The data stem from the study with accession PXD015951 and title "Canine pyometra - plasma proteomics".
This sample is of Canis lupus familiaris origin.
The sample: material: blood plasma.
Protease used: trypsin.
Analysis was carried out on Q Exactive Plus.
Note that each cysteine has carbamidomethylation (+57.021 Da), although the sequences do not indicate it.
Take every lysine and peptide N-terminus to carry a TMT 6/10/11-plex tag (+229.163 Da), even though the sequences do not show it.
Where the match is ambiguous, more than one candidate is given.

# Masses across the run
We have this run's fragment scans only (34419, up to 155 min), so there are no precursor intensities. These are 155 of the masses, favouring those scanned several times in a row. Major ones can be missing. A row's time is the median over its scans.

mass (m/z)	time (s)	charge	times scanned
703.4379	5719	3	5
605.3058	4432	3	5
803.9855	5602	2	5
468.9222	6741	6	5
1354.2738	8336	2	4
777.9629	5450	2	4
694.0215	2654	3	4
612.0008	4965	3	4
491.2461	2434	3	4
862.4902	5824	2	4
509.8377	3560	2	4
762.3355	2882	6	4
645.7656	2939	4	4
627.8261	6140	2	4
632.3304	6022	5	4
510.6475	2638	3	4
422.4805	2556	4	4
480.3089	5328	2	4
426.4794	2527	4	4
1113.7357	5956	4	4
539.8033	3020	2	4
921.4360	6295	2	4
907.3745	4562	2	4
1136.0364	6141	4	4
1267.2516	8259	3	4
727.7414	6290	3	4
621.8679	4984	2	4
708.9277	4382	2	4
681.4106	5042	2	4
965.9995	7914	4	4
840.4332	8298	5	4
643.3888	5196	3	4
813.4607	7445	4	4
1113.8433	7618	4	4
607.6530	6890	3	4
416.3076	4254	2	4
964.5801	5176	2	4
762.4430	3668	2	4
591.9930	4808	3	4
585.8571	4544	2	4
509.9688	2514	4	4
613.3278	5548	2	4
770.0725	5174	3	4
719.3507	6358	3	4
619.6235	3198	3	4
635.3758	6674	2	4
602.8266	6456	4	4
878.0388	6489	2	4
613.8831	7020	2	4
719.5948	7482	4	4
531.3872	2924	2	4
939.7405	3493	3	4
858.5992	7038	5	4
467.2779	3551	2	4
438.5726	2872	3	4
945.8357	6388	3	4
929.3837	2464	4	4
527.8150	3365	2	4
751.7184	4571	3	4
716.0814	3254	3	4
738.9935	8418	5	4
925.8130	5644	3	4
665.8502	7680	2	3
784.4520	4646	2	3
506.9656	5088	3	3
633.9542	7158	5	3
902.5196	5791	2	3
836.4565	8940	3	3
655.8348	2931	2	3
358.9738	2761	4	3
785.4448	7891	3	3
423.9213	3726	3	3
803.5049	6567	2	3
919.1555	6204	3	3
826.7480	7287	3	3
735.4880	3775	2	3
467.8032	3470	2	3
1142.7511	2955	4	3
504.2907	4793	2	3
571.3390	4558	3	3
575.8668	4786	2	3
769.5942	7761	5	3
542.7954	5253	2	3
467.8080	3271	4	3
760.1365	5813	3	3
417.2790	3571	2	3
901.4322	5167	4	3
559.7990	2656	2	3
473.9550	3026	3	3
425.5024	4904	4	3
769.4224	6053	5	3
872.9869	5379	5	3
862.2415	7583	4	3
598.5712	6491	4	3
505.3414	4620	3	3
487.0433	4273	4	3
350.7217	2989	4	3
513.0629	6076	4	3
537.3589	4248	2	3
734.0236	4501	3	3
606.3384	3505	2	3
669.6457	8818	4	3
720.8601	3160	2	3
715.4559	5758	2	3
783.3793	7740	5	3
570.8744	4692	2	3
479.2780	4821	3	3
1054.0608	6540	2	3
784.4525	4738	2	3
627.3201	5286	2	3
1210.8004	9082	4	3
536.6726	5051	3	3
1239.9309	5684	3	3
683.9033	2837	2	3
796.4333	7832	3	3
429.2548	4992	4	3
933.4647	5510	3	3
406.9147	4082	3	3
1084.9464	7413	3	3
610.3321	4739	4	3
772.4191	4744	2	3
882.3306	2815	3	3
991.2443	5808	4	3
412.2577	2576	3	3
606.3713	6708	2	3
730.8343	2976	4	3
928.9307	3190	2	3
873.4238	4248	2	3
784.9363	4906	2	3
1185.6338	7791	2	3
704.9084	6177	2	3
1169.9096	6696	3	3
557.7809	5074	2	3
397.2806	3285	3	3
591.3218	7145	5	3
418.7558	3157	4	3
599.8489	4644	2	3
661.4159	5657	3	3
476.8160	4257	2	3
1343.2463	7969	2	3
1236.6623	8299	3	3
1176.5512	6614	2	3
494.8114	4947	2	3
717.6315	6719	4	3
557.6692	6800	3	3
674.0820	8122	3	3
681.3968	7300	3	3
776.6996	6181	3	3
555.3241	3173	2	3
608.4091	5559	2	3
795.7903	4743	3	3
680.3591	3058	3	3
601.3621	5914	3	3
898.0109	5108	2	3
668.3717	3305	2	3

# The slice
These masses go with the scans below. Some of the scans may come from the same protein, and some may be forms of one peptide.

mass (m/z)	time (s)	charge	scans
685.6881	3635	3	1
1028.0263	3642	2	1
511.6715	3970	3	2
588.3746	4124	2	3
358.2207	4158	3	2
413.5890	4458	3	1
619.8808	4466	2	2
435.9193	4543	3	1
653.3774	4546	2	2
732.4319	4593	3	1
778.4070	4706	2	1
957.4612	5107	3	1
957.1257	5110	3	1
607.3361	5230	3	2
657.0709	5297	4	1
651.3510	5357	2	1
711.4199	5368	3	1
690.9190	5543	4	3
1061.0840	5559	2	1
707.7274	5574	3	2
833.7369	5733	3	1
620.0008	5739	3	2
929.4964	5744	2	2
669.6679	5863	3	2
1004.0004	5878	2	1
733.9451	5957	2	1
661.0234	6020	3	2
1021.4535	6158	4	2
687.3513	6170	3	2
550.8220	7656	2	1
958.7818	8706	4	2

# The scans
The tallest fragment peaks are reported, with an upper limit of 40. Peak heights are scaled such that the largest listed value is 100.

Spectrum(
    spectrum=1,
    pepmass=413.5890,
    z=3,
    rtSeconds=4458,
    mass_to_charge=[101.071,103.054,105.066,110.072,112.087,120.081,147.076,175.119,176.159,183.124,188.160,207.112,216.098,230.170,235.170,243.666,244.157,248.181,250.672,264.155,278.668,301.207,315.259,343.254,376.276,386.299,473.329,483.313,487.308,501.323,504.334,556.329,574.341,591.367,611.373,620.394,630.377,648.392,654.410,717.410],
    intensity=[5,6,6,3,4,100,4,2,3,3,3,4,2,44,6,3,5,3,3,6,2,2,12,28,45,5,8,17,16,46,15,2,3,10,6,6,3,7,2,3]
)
Ranking: {"IASFSQK": "fairly high"}
Annotated peaks: 101.07 Q immonium, 120.08 F immonium, 216.10 int. SQ, 230.17 intact tag, 244.16 y2-NH3++, 315.26 a1, 343.25 b1, 376.28 y1, 386.30 a2, 473.33 a3, 483.31 b3-H2O, 487.31 y2-NH3, 501.32 b3, 504.33 y2, 574.34 y3-NH3, 591.37 y3, 620.39 a4, 630.38 b4-H2O, 648.39 b4, 717.41 b5-H2O

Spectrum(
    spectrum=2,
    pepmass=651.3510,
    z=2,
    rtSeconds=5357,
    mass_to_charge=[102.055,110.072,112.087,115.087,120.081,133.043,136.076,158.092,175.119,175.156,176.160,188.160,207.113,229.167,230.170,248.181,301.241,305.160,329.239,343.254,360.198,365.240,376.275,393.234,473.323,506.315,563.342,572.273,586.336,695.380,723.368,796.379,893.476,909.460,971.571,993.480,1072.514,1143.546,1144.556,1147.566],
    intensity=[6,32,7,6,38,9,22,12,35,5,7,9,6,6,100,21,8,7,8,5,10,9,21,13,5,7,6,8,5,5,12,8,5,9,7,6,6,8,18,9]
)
Ranking: {"YLGCLGSFR": "high"}
Annotated peaks: 112.09 R-NH3 immonium, 120.08 F immonium, 133.04 C(cam) immonium, 136.08 Y immonium, 158.09 y1-NH3, 175.12 y1, 230.17 intact tag, 305.16 y2-NH3, 365.24 a1, 393.23 b1, 506.32 b2, 563.34 b3, 695.38 a4, 723.37 b4, 796.38 y7, 893.48 b6, 909.46 y8

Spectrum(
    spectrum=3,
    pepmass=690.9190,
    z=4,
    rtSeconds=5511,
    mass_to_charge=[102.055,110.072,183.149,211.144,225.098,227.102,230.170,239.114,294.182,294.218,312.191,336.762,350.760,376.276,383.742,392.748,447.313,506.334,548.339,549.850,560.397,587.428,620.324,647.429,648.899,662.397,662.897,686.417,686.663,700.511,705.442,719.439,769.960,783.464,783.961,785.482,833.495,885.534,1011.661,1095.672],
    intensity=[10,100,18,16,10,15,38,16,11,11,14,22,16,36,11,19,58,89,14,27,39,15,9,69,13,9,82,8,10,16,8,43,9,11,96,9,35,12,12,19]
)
Ranking: {"KIPVDSPELEVPLTHSIAK": "high"}
Annotated peaks: 102.06 E immonium, 110.07 H immonium, 183.15 int. IP-CO, 211.14 int. IP, 225.10 int. HS, 227.10 int. PE, 230.17 intact tag, 239.11 int. TH, 294.18 int. PLT-H2O, 294.22 b1++, 312.19 int. PLT, 350.76 b2++, 376.28 y1, 383.74 y5-H2O++, 392.75 y5++, 447.31 y2, 506.33 b5++, 548.34 y8++, 549.85 b6++, 560.40 y3, 587.43 b1, 647.43 y4, 662.40 y10++, 662.90 b8++, 686.42 precursor-H2O++++, 686.66 precursor-NH3++++, 700.51 b2, 719.44 b9++, 783.46 y12++, 783.96 b10++, 833.50 b11++, 885.53 y6, 1011.66 b5, 1095.67 y8

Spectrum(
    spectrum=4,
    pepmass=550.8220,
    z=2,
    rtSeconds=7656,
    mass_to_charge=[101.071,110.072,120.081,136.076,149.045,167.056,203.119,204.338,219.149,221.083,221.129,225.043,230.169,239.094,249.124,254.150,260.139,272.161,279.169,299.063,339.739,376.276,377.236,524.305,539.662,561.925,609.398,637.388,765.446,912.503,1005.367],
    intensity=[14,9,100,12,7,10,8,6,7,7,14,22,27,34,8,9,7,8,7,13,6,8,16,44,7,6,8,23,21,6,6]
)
Ranking: {"FFIQFVA": "fairly high"}
Annotated peaks: 101.07 Q immonium, 120.08 F immonium, 230.17 intact tag, 377.24 b1, 524.31 b2, 609.40 a3, 637.39 b3, 765.45 b4, 912.50 b5

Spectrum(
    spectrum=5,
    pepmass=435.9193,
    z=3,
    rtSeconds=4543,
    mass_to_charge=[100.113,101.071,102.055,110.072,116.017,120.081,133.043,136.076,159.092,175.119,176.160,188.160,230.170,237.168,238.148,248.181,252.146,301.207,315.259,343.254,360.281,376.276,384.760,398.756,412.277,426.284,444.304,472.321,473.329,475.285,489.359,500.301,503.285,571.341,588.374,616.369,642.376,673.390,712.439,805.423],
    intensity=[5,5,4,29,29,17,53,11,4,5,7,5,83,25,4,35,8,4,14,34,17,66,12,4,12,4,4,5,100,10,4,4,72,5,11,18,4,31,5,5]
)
Ranking: {"ICLGCPK": "high"}
Annotated peaks: 133.04 C(cam) immonium, 230.17 intact tag, 237.17 y2++, 315.26 a1, 343.25 b1, 376.28 y1, 473.33 y2, 475.29 a2, 503.29 b2, 588.37 a3, 616.37 b3, 673.39 b4

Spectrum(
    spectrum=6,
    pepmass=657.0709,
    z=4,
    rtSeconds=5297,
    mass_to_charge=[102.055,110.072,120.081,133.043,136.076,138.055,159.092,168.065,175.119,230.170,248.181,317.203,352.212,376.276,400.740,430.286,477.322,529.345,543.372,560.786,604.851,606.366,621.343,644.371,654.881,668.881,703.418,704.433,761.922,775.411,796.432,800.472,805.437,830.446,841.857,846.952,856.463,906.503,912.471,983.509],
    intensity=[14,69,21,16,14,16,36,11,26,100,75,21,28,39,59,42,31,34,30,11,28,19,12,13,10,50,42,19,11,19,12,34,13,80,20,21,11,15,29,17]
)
Ranking: {"SLLN(+0.98)GDIGECTDHAHMDLQLR": "fairly high"}
Annotated peaks: 102.06 E immonium, 110.07 H immonium, 133.04 C(cam) immonium, 175.12 y1, 230.17 intact tag, 317.20 b1, 430.29 b2, 529.35 y4, 543.37 b3, 560.79 y9++, 644.37 y5, 775.41 y6, 830.45 b6, 912.47 y7, 983.51 y8

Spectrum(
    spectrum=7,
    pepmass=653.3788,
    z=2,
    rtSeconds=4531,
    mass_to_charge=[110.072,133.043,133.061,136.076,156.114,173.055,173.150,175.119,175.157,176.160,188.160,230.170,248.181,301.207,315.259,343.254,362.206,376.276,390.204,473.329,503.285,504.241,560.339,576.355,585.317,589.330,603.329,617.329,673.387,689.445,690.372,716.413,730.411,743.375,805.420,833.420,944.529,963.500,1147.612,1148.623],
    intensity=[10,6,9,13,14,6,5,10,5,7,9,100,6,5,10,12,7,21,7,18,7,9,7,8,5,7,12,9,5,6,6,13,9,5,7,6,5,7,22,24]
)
The same neutral mass as scan 5, in a different charge state and at about the same time. The peaks in common include that scan's b1, b2, b4, y1 and y2.
Ranking: {"ICLGCPK": "high"}
Annotated peaks: 133.04 C(cam) immonium, 230.17 intact tag, 315.26 a1, 343.25 b1, 376.28 y1, 473.33 y2, 503.29 b2, 673.39 b4, 833.42 b5, 963.50 y6

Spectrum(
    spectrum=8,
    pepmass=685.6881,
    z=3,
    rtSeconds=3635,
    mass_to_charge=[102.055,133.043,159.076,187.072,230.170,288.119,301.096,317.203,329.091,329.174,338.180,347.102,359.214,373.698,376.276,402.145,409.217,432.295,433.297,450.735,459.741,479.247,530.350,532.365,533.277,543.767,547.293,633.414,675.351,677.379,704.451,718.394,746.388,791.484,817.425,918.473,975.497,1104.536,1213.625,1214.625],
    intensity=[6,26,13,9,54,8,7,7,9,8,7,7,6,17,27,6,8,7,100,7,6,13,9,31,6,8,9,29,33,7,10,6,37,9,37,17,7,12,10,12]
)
Ranking: {"ESTQAATGECSATVGK": "high"}
Annotated peaks: 102.06 E immonium, 133.04 C(cam) immonium, 159.08 int. TG, 187.07 int. GE, 230.17 intact tag, 288.12 int. TGE, 329.09 int. GEC-H2O, 347.10 int. GEC, 359.21 b1, 376.28 y1, 433.30 y2, 532.37 y3, 547.29 b3, 633.41 y4, 675.35 b4, 704.45 y5, 718.39 a5, 746.39 b5, 791.48 y6, 817.43 b6, 918.47 b7, 975.50 b8, 1104.54 b9

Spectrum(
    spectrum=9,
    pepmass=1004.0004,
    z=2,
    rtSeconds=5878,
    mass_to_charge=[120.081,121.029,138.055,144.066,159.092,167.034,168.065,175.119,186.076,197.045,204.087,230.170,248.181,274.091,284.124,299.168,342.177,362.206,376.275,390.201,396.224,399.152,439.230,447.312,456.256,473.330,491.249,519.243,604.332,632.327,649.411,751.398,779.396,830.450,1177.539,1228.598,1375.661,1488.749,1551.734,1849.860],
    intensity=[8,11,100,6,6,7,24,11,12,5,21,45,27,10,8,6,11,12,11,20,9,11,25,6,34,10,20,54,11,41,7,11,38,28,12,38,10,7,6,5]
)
Ranking: {"CELFPGEDFVQPPSR": "high"}
Annotated peaks: 120.08 F immonium, 175.12 y1, 230.17 intact tag, 284.12 int. PGE, 342.18 y3-NH3, 362.21 a1, 390.20 b1, 399.15 int. PGED, 439.23 y4-NH3, 456.26 y4, 491.25 a2, 519.24 b2, 604.33 a3, 632.33 b3, 751.40 a4, 779.40 b4, 830.45 y7, 1177.54 b8, 1228.60 y11, 1375.66 y12, 1488.75 y13, 1551.73 b11

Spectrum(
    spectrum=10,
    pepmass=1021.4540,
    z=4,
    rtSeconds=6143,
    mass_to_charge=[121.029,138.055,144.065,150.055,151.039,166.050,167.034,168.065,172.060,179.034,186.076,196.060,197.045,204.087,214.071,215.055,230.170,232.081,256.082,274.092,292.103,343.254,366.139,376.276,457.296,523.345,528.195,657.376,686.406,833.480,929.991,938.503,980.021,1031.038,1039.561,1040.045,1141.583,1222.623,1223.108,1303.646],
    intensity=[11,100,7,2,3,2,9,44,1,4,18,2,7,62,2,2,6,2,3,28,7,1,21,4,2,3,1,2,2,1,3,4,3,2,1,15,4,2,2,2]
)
Ranking: {"LNAENN(+2204.77)GTFYFK picked at isotope +2": "fairly high"}
Annotated peaks: 138.06 oxonium HexNAc fragment, 144.07 oxonium HexNAc fragment, 168.07 oxonium HexNAc-2H2O, 186.08 oxonium HexNAc-H2O, 204.09 oxonium HexNAc, 230.17 intact tag, 274.09 oxonium NeuAc-H2O, 292.10 oxonium NeuAc, 343.25 b1, 366.14 oxonium HexHexNAc, 376.28 y1, 457.30 b2, 523.35 y2, 528.20 oxonium Hex2HexNAc, 657.38 b4, 686.41 y3, 833.48 y4, 938.50 Y0++, 1040.05 Y1++, 1141.58 Y2++, 1303.65 Y4++

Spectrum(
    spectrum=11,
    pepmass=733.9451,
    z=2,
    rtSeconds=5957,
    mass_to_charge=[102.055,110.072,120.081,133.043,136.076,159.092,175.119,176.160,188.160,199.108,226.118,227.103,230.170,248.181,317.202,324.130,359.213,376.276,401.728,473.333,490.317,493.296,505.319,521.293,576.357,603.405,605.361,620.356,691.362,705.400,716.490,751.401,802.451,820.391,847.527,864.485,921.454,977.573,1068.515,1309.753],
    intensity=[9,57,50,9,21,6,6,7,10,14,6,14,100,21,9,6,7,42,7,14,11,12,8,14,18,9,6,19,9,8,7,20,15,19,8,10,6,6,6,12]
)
Ranking: {"SGFVMLLNK": "high"}
Annotated peaks: 120.08 F immonium, 230.17 intact tag, 317.20 b1, 376.28 y1, 490.32 y2, 493.30 a3, 521.29 b3, 603.41 y3, 620.36 b4, 716.49 y4, 751.40 b5, 847.53 y5, 864.49 b6, 977.57 b7
Likely also present: EFNAETFTFHADLCTLPEAEK (4+), giving 505.32 y2, 576.36 y3, 691.36 b4, 705.40 y4, 802.45 y5, 921.45 b6, 1068.52 b7

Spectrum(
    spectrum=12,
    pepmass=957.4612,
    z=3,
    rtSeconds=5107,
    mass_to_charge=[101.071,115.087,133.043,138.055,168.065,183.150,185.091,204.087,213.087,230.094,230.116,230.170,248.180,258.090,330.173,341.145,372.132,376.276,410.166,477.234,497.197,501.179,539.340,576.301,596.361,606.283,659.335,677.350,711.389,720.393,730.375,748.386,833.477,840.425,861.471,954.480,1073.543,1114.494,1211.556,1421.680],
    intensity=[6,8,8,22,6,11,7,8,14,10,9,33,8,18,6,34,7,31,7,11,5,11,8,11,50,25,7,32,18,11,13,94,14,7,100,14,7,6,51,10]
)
Ranking: {"SCVTAIPDQCSPLPCNEDGYK picked at isotope +1": "high"}
Annotated peaks: 101.07 Q immonium, 133.04 C(cam) immonium, 185.09 int. SP, 213.09 int. PD, 230.09 int. PC-CO, 230.17 intact tag, 258.09 int. PC, 341.15 int. PDQ, 372.13 int. PCN, 376.28 y1, 477.23 b2, 501.18 int. PDQC, 539.34 y2, 576.30 b3, 596.36 y3, 606.28 y8++, 659.34 b4-H2O, 677.35 b4, 711.39 y4, 720.39 a5, 730.38 b5-H2O, 748.39 b5, 833.48 a6, 840.43 y5, 861.47 b6, 954.48 y6, 1073.54 b8, 1114.49 y7, 1211.56 y8

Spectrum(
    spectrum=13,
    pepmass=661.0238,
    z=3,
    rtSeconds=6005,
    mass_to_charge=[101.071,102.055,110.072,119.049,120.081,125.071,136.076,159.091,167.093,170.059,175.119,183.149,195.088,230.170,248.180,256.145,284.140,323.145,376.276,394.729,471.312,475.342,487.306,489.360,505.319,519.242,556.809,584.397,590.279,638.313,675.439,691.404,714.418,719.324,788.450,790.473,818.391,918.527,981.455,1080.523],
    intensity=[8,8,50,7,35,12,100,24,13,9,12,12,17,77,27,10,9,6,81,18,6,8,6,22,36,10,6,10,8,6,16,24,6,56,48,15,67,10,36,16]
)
Ranking: {"CEAEVYVIPWEK": "high"}
Annotated peaks: 102.06 E immonium, 136.08 Y immonium, 159.09 W immonium, 230.17 intact tag, 256.15 int. PW-CO, 284.14 int. PW, 376.28 y1, 394.73 y4++, 487.31 y2-H2O, 505.32 y2, 519.24 b2, 590.28 b3, 691.40 y3, 719.32 b4, 788.45 y4, 818.39 b5, 981.46 b6, 1080.52 b7

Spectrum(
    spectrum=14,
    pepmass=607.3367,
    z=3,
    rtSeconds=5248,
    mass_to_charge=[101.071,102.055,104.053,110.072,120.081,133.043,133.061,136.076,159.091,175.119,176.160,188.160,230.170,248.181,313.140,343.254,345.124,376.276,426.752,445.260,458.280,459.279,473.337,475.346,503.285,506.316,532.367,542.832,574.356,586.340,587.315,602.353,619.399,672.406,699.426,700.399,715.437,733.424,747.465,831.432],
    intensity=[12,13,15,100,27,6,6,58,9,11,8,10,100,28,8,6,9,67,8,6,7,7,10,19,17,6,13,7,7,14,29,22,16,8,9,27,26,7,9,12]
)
Ranking: {"GWNLMNQGASGVK": "high"}
Annotated peaks: 101.07 Q immonium, 104.05 M immonium, 159.09 W immonium, 230.17 intact tag, 376.28 y1, 475.35 y2, 532.37 y3, 587.32 b3, 619.40 y4, 672.41 a4, 700.40 b4, 747.47 y6, 831.43 b5

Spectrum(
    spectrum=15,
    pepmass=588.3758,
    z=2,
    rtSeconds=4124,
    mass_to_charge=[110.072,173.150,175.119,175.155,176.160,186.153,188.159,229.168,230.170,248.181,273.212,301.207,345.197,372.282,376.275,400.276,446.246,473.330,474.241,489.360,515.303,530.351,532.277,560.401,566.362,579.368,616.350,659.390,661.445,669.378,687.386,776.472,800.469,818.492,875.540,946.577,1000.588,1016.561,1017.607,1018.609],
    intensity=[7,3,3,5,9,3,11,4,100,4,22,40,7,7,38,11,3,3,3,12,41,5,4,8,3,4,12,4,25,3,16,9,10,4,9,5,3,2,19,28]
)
Ranking: {"AVDTALK": "high"}
Annotated peaks: 230.17 intact tag, 273.21 a1, 301.21 b1, 372.28 a2, 376.28 y1, 400.28 b2, 489.36 y2, 515.30 b3, 560.40 y3, 579.37 precursor-H2O++, 616.35 b4, 659.39 a5, 661.45 y4, 669.38 b5-H2O, 687.39 b5, 776.47 y5, 800.47 b6, 875.54 y6

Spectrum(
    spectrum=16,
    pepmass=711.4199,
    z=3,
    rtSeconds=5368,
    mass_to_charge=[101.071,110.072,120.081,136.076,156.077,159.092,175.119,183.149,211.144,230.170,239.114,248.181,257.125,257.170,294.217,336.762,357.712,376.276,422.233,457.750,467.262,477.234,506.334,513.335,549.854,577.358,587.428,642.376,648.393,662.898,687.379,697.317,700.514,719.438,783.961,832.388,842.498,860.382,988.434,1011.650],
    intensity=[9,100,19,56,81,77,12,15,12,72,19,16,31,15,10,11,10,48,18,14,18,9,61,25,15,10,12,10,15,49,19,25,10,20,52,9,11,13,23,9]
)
Compared with scan 3, this peptide measures about 628.41 Da lighter. Shared peaks include scan 3's b1, b1++, b2, b5++, b6++, b8++, b9++ and b10++. Shifted by that mass: scan 3's y6 to 257.13 (y2 here), y8 to 467.26 (y4 here).
Ranking: {"KIPVDSPELEVPLTH": "high"}
Annotated peaks: 110.07 H immonium, 156.08 y1, 183.15 int. IP-CO, 211.14 int. IP, 230.17 intact tag, 239.11 y2-H2O, 257.13 y2, 294.22 b1++, 467.26 y4, 506.33 b5++, 549.85 b6++, 587.43 b1, 662.90 b8++, 700.51 b2, 719.44 b9++, 783.96 b10++

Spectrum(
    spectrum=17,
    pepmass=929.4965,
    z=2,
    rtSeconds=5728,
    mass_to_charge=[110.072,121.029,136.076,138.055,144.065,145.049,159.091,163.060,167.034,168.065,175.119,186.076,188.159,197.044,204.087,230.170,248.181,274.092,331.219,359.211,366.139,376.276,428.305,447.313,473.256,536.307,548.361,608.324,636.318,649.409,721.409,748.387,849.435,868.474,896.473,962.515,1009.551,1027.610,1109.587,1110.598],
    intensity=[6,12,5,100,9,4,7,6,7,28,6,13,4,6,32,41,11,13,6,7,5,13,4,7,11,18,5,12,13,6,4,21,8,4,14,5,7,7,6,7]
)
Ranking: {"ENYLFLTPDCK": "high"}
Annotated peaks: 136.08 Y immonium, 230.17 intact tag, 331.22 a1, 359.21 b1, 376.28 y1, 473.26 b2, 536.31 y2, 608.32 a3, 636.32 b3, 748.39 y4, 849.44 y5, 868.47 a5, 896.47 b5, 962.52 y6, 1009.55 b6, 1109.59 y7, 1110.60 b7

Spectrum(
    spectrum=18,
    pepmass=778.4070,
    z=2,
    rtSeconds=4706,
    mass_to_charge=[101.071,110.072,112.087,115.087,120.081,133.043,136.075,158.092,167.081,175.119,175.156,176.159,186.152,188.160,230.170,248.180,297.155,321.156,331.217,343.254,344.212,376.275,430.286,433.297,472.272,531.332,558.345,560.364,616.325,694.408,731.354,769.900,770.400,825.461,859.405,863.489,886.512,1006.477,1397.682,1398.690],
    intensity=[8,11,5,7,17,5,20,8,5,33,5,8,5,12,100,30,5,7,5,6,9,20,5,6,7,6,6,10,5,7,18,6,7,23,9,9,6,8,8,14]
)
Ranking: {"NQSGN(+0.98)QFVLYR": "high"}
Annotated peaks: 101.07 Q immonium, 112.09 R-NH3 immonium, 120.08 F immonium, 136.08 Y immonium, 158.09 y1-NH3, 175.12 y1, 230.17 intact tag, 321.16 y2-NH3, 344.21 b1, 472.27 b2, 616.33 b4, 731.35 b5, 769.90 precursor-NH3++, 770.40 precursor-NH3++ isotope, 825.46 y6, 859.41 b6, 1006.48 b7

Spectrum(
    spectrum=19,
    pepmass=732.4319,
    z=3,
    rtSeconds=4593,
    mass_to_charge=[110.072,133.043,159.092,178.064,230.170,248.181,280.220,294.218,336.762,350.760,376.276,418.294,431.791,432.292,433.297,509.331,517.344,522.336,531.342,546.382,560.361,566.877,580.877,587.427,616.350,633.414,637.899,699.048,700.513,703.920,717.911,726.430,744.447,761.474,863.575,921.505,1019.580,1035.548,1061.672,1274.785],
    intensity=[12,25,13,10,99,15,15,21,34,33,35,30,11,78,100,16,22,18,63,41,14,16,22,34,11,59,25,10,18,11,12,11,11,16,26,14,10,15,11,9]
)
Ranking: {"KIYPTVNCQSLGK": "high"}
Annotated peaks: 133.04 C(cam) immonium, 230.17 intact tag, 294.22 b1++, 350.76 b2++, 376.28 y1, 432.29 b3++, 433.30 y2, 522.34 b5-H2O++, 531.34 b5++, 546.38 y3, 580.88 b6++, 587.43 b1, 633.41 y4, 637.90 b7++, 700.51 b2, 717.91 b8++, 726.43 precursor-H2O+++, 744.45 y5-NH3, 761.47 y5, 863.58 b3, 921.51 y6, 1035.55 y7, 1061.67 b5, 1274.79 b7

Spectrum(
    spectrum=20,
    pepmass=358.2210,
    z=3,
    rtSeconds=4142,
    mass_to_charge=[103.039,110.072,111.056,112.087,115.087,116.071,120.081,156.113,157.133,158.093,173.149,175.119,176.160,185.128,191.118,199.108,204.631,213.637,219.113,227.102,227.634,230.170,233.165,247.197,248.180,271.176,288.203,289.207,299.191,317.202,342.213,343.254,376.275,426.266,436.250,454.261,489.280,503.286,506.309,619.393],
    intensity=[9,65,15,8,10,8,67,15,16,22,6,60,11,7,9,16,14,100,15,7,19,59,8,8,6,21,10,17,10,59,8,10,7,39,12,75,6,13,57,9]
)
Ranking: {"SHLFALR": "high"}
Annotated peaks: 110.07 H immonium, 112.09 R-NH3 immonium, 120.08 F immonium, 157.13 int. AL-CO, 158.09 y1-NH3, 175.12 y1, 185.13 int. AL, 191.12 int. FA-CO, 219.11 int. FA, 227.63 b2++, 230.17 intact tag, 271.18 y2-NH3, 288.20 y2, 289.21 a1, 317.20 b1, 342.21 y3-NH3, 426.27 a2, 436.25 b2-H2O, 454.26 b2, 489.28 y4-NH3, 506.31 y4, 619.39 y5

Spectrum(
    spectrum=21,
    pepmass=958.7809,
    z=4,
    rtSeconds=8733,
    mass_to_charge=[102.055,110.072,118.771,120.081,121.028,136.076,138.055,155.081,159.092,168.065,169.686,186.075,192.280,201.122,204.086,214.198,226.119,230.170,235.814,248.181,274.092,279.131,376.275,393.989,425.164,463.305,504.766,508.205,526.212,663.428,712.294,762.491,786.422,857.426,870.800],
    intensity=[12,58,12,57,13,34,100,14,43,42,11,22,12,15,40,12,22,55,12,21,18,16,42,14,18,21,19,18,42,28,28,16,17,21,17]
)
Ranking: not identified

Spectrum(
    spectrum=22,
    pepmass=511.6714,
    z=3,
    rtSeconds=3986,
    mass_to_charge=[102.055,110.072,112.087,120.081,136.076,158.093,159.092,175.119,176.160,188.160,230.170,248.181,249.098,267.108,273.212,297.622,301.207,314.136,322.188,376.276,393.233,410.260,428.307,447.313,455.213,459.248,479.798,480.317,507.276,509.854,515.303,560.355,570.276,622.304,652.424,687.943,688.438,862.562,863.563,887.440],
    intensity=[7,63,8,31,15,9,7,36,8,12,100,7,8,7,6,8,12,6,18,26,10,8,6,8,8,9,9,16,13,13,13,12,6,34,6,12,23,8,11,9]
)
Relative to scan 15, this peptide measures about 357.26 Da heavier. The peaks in common include scan 15's b1, b3 and y1.
Ranking: {"AVDTALKK": "fairly high"}
Annotated peaks: 230.17 intact tag, 273.21 a1, 301.21 b1, 376.28 y1, 509.85 y5++, 515.30 b3

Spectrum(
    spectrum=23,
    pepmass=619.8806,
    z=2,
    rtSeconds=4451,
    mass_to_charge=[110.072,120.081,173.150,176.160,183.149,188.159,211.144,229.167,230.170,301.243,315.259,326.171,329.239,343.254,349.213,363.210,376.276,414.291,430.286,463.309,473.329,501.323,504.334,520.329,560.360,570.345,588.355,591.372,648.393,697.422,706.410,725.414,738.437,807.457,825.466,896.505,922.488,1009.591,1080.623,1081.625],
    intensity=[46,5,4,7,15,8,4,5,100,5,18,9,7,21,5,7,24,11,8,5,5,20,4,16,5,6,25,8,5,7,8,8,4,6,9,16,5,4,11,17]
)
The same neutral mass as scan 1, in a different charge state and at about the same time. Recurring here: that scan's b1, b3, b4, y1, y2 and y3.
Ranking: {"IASFSQK": "high"}
Annotated peaks: 120.08 F immonium, 230.17 intact tag, 315.26 a1, 343.25 b1, 376.28 y1, 414.29 b2, 473.33 a3, 501.32 b3, 504.33 y2, 591.37 y3, 648.39 b4, 738.44 y4, 807.46 y5-H2O, 825.47 y5, 896.51 y6
Likely also present: VTASHPLDTWGSK (3+), giving 430.29 b2, 463.31 y2, 520.33 y3, 588.36 b4, 706.41 y4, 725.41 b5, 922.49 y6

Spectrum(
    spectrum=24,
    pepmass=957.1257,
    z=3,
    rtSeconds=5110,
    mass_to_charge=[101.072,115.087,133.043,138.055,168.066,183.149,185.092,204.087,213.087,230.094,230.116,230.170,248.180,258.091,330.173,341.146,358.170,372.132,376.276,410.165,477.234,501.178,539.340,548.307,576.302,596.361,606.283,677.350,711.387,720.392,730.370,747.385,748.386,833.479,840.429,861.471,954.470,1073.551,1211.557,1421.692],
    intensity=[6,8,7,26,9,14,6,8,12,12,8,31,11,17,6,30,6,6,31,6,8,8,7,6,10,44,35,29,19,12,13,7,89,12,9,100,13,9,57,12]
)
Ranking: {"SCVTAIPDQCSPLPCNEDGYK": "high"}
Annotated peaks: 101.07 Q immonium, 133.04 C(cam) immonium, 185.09 int. SP, 213.09 int. PD, 230.09 int. PC-CO, 230.17 intact tag, 258.09 int. PC, 341.15 int. PDQ, 372.13 int. PCN, 376.28 y1, 477.23 b2, 501.18 int. PDQC, 539.34 y2, 548.31 a3, 576.30 b3, 596.36 y3, 606.28 y8++, 677.35 b4, 711.39 y4, 720.39 a5, 730.37 b5-H2O, 748.39 b5, 833.48 a6, 840.43 y5, 861.47 b6, 954.47 y6, 1073.55 b8, 1211.56 y8, 1421.69 y10

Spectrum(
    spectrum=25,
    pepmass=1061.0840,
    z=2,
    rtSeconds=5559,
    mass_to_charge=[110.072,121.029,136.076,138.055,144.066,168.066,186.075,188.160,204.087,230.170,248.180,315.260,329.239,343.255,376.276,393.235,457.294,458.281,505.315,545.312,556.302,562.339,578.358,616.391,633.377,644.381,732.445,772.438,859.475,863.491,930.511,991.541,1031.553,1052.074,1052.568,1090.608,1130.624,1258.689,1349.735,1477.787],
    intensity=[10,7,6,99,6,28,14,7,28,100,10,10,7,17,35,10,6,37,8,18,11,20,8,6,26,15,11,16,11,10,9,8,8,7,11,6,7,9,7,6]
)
Ranking: {"IDSVQSATVQMVAGEK": "high"}
Annotated peaks: 230.17 intact tag, 315.26 a1, 343.26 b1, 376.28 y1, 458.28 b2, 505.32 y2, 545.31 b3, 562.34 y3, 616.39 a4, 633.38 y4, 644.38 b4, 732.45 y5, 772.44 b5, 859.48 b6, 863.49 y6, 930.51 b7, 991.54 y7, 1031.55 b8, 1052.07 precursor-H2O++, 1052.57 precursor-NH3++, 1090.61 y8, 1130.62 b9, 1258.69 b10, 1349.74 y11, 1477.79 y12

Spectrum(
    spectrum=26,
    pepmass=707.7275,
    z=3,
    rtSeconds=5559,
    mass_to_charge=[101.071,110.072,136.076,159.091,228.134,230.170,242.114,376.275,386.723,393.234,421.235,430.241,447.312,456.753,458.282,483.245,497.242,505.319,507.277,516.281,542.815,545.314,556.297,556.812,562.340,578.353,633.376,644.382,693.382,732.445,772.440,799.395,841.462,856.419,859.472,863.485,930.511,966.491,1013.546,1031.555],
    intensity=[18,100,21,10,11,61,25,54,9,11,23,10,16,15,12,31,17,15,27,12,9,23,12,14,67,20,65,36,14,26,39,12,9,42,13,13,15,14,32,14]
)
The same neutral mass as scan 25, at another charge and at about the same time. Shared peaks include that scan's b7, b8, y1, y2, y3, y4, y5 and y6.
Ranking: {"IDSVQSATVQMVAGEK": "high"}
Annotated peaks: 101.07 Q immonium, 228.13 int. VQ, 230.17 intact tag, 376.28 y1, 458.28 b2, 505.32 y2, 545.31 b3, 562.34 y3, 633.38 y4, 644.38 b4, 732.45 y5, 772.44 b5, 841.46 b6-H2O, 859.47 b6, 863.49 y6, 930.51 b7, 1013.55 b8-H2O, 1031.56 b8
Likely also present: YYWGGHYSWDMAK (3+), giving 447.31 y2, 556.30 b2, 578.35 y3, 693.38 y4, 799.40 b4, 856.42 b5, 966.49 y6

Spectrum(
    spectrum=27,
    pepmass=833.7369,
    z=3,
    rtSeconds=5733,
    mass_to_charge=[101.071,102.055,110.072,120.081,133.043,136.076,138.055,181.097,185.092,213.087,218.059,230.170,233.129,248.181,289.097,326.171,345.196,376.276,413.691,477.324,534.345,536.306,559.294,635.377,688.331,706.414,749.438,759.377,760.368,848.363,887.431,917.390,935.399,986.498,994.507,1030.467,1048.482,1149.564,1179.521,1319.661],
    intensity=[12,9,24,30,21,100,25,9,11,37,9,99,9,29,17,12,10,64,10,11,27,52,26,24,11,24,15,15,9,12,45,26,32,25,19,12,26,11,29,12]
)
Ranking: {"DVDECSIMPDICGAAVCK picked at isotope +1": "high"}
Annotated peaks: 102.06 E immonium, 133.04 C(cam) immonium, 230.17 intact tag, 289.10 int. CGA, 326.17 int. PDI, 345.20 b1, 376.28 y1, 536.31 y2, 559.29 b3, 635.38 y3, 688.33 b4, 706.41 y4, 848.36 b5, 917.39 b6-H2O, 935.40 b6, 994.51 y7, 1030.47 b7-H2O, 1048.48 b7, 1179.52 b8, 1319.66 y10

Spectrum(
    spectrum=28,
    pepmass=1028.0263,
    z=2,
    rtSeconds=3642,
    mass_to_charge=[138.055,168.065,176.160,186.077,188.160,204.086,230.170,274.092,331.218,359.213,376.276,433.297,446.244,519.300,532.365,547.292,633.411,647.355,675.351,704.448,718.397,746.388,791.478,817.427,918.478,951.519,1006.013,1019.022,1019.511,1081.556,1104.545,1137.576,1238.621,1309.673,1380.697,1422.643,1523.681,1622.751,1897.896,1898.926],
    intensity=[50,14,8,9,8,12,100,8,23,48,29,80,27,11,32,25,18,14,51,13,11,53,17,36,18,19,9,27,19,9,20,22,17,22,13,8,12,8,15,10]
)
The same neutral mass as scan 8, in a different charge state and at about the same time. The peaks in common include scan 8's b7, b9, y1, y2, y3, y4, y5 and y6.
Ranking: {"ESTQAATGECSATVGK": "high"}
Annotated peaks: 230.17 intact tag, 331.22 a1, 359.21 b1, 376.28 y1, 433.30 y2, 446.24 b2, 519.30 a3, 532.37 y3, 547.29 b3, 633.41 y4, 647.36 a4, 675.35 b4, 704.45 y5, 718.40 a5, 746.39 b5, 791.48 y6, 817.43 b6, 918.48 b7, 951.52 y7, 1019.02 precursor-H2O++, 1019.51 precursor-NH3++, 1104.55 b9, 1137.58 y9, 1238.62 y10, 1309.67 y11, 1380.70 y12, 1422.64 b12, 1523.68 b13, 1622.75 b14

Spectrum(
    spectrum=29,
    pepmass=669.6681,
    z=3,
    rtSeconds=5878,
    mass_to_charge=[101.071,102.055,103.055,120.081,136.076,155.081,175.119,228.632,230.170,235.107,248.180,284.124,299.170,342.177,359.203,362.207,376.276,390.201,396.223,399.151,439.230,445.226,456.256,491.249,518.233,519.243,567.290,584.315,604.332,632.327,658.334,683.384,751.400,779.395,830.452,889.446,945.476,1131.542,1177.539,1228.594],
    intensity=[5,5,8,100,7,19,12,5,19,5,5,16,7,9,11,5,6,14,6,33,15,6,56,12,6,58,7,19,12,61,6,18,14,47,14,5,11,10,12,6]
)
The same neutral mass as scan 9, in a different charge state and at about the same time. The peaks in common include scan 9's b2, b3, b4, b8, y1, y4, y7 and y11.
Ranking: {"CELFPGEDFVQPPSR": "high"}
Annotated peaks: 101.07 Q immonium, 102.06 E immonium, 120.08 F immonium, 155.08 int. PG, 175.12 y1, 228.63 y4++, 230.17 intact tag, 284.12 int. PGE, 342.18 y3-NH3, 359.20 y3, 362.21 a1, 390.20 b1, 399.15 int. PGED, 439.23 y4-NH3, 456.26 y4, 491.25 a2, 519.24 b2, 567.29 y5-NH3, 584.32 y5, 604.33 a3, 632.33 b3, 683.38 y6, 751.40 a4, 779.40 b4, 830.45 y7, 945.48 y8, 1131.54 y10, 1177.54 b8, 1228.59 y11

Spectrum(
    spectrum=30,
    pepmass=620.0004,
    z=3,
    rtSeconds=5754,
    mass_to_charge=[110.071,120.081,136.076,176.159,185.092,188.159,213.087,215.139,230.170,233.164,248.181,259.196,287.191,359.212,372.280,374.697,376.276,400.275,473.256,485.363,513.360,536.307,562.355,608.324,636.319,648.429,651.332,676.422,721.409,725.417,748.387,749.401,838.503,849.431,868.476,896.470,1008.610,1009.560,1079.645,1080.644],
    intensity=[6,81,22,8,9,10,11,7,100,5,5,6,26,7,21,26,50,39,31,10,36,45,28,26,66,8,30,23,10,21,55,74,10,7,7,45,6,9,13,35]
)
Same neutral mass as scan 17, at another charge and at about the same time. Recurring here: scan 17's b2, b3, b5, b6, y1, y2, y4 and y5.
Ranking: {"ENYLFLTPDCK": "high"}
Annotated peaks: 120.08 F immonium, 136.08 Y immonium, 185.09 int. PD-CO, 213.09 int. PD, 215.14 int. LT, 230.17 intact tag, 359.21 b1, 374.70 y4++, 376.28 y1, 473.26 b2, 536.31 y2, 608.32 a3, 636.32 b3, 651.33 y3, 721.41 a4, 748.39 y4, 749.40 b4, 849.43 y5, 868.48 a5, 896.47 b5, 1009.56 b6

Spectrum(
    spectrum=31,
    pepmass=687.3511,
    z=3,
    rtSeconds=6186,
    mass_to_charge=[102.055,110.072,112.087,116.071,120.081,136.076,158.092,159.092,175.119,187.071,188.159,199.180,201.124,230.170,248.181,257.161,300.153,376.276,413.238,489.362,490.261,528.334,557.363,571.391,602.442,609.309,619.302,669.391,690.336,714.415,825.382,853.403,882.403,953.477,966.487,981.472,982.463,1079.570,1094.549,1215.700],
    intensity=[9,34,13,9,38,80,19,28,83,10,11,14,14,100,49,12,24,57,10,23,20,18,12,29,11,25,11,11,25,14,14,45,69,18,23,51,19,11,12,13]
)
Ranking: {"TYDSEGVILYAESLDR": "high"}
Annotated peaks: 102.06 E immonium, 112.09 R-NH3 immonium, 136.08 Y immonium, 158.09 y1-NH3, 175.12 y1, 187.07 int. EG, 201.12 int. SL, 230.17 intact tag, 490.26 y4, 609.31 b3, 619.30 y5, 690.34 y6, 825.38 b5, 853.40 y7, 882.40 b6, 953.48 a7, 966.49 y8, 981.47 b7, 1079.57 y9, 1094.55 b8

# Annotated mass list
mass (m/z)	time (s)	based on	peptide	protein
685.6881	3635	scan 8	ESTQAATGECSATVGK	Thiol proteinase inhibitor (A0A8C0SVC3)
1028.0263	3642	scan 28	ESTQAATGECSATVGK	Thiol proteinase inhibitor (A0A8C0SVC3)
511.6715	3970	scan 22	AVDTALKK	Thiol proteinase inhibitor (A0A8C0SVC3)
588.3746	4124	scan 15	AVDTALK	Thiol proteinase inhibitor (A0A8C0SVC3)
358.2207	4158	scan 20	SHLFALR	Thiol proteinase inhibitor (A0A8C0SVC3)
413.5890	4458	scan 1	IASFSQK	Thiol proteinase inhibitor (A0A8C0SVC3)
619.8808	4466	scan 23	IASFSQK	Thiol proteinase inhibitor (A0A8C0SVC3)
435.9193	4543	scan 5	ICLGCPK	Thiol proteinase inhibitor (A0A8C0SVC3)
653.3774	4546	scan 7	ICLGCPK	Thiol proteinase inhibitor (A0A8C0SVC3)
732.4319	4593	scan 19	KIYPTVNCQSLGK	Thiol proteinase inhibitor (A0A8C0SVC3)
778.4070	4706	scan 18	NQSGN(+0.98)QFVLYR	Thiol proteinase inhibitor (A0A8C0SVC3)
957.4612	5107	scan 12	SCVTAIPDQCSPLPCNEDGYK picked at isotope +1	PROS1
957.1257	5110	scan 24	SCVTAIPDQCSPLPCNEDGYK	PROS1
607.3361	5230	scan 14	GWNLMNQGASGVK	PROS1
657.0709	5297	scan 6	SLLN(+0.98)GDIGECTDHAHMDLQLR	Thiol proteinase inhibitor (A0A8C0SVC3)
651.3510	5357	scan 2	YLGCLGSFR	PROS1
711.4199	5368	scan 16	KIPVDSPELEVPLTH	Thiol proteinase inhibitor (A0A8C0SVC3)
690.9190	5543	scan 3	KIPVDSPELEVPLTHSIAK	Thiol proteinase inhibitor (A0A8C0SVC3)
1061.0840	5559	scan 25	IDSVQSATVQMVAGEK	Thiol proteinase inhibitor (A0A8C0SVC3)
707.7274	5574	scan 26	IDSVQSATVQMVAGEK	Thiol proteinase inhibitor (A0A8C0SVC3)
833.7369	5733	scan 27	DVDECSIMPDICGAAVCK picked at isotope +1	PROS1
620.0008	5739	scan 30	ENYLFLTPDCK	Thiol proteinase inhibitor (A0A8C0SVC3)
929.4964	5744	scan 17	ENYLFLTPDCK	Thiol proteinase inhibitor (A0A8C0SVC3)
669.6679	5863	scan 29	CELFPGEDFVQPPSR	Thiol proteinase inhibitor (A0A8C0SVC3)
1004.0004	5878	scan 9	CELFPGEDFVQPPSR	Thiol proteinase inhibitor (A0A8C0SVC3)
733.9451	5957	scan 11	SGFVMLLNK	PROS1
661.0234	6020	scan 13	CEAEVYVIPWEK	Thiol proteinase inhibitor (A0A8C0SVC3)
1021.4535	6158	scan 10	LNAENN(+2204.77)GTFYFK picked at isotope +2	Thiol proteinase inhibitor (A0A8C0SVC3)
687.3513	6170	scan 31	TYDSEGVILYAESLDR	PROS1
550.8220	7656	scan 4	FFIQFVA	Thiol proteinase inhibitor (A0A8C0SVC3)
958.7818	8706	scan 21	no label	-

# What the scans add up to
- Scans 1, 3, 4, 5, 6, 7, 8, 9, 10, 13, 15, 16, 17, 18, 19, 20, 22, 23, 25, 26, 28, 29 and 30: 17 peptides of Thiol proteinase inhibitor (A0A8C0SVC3). These scans cover residues 36-43, 48-58, 98-113, 174-180, 209-323 and 351-375 of its 650 residues.
- Scans 2, 11, 12, 14, 24, 27 and 31: 6 peptides of Vitamin K-dependent protein S (PROS1, A0A8C0NRH8). These scans cover residues 85-93, 112-132, 188-196, 201-218, 331-346 and 452-464 of its 788 residues.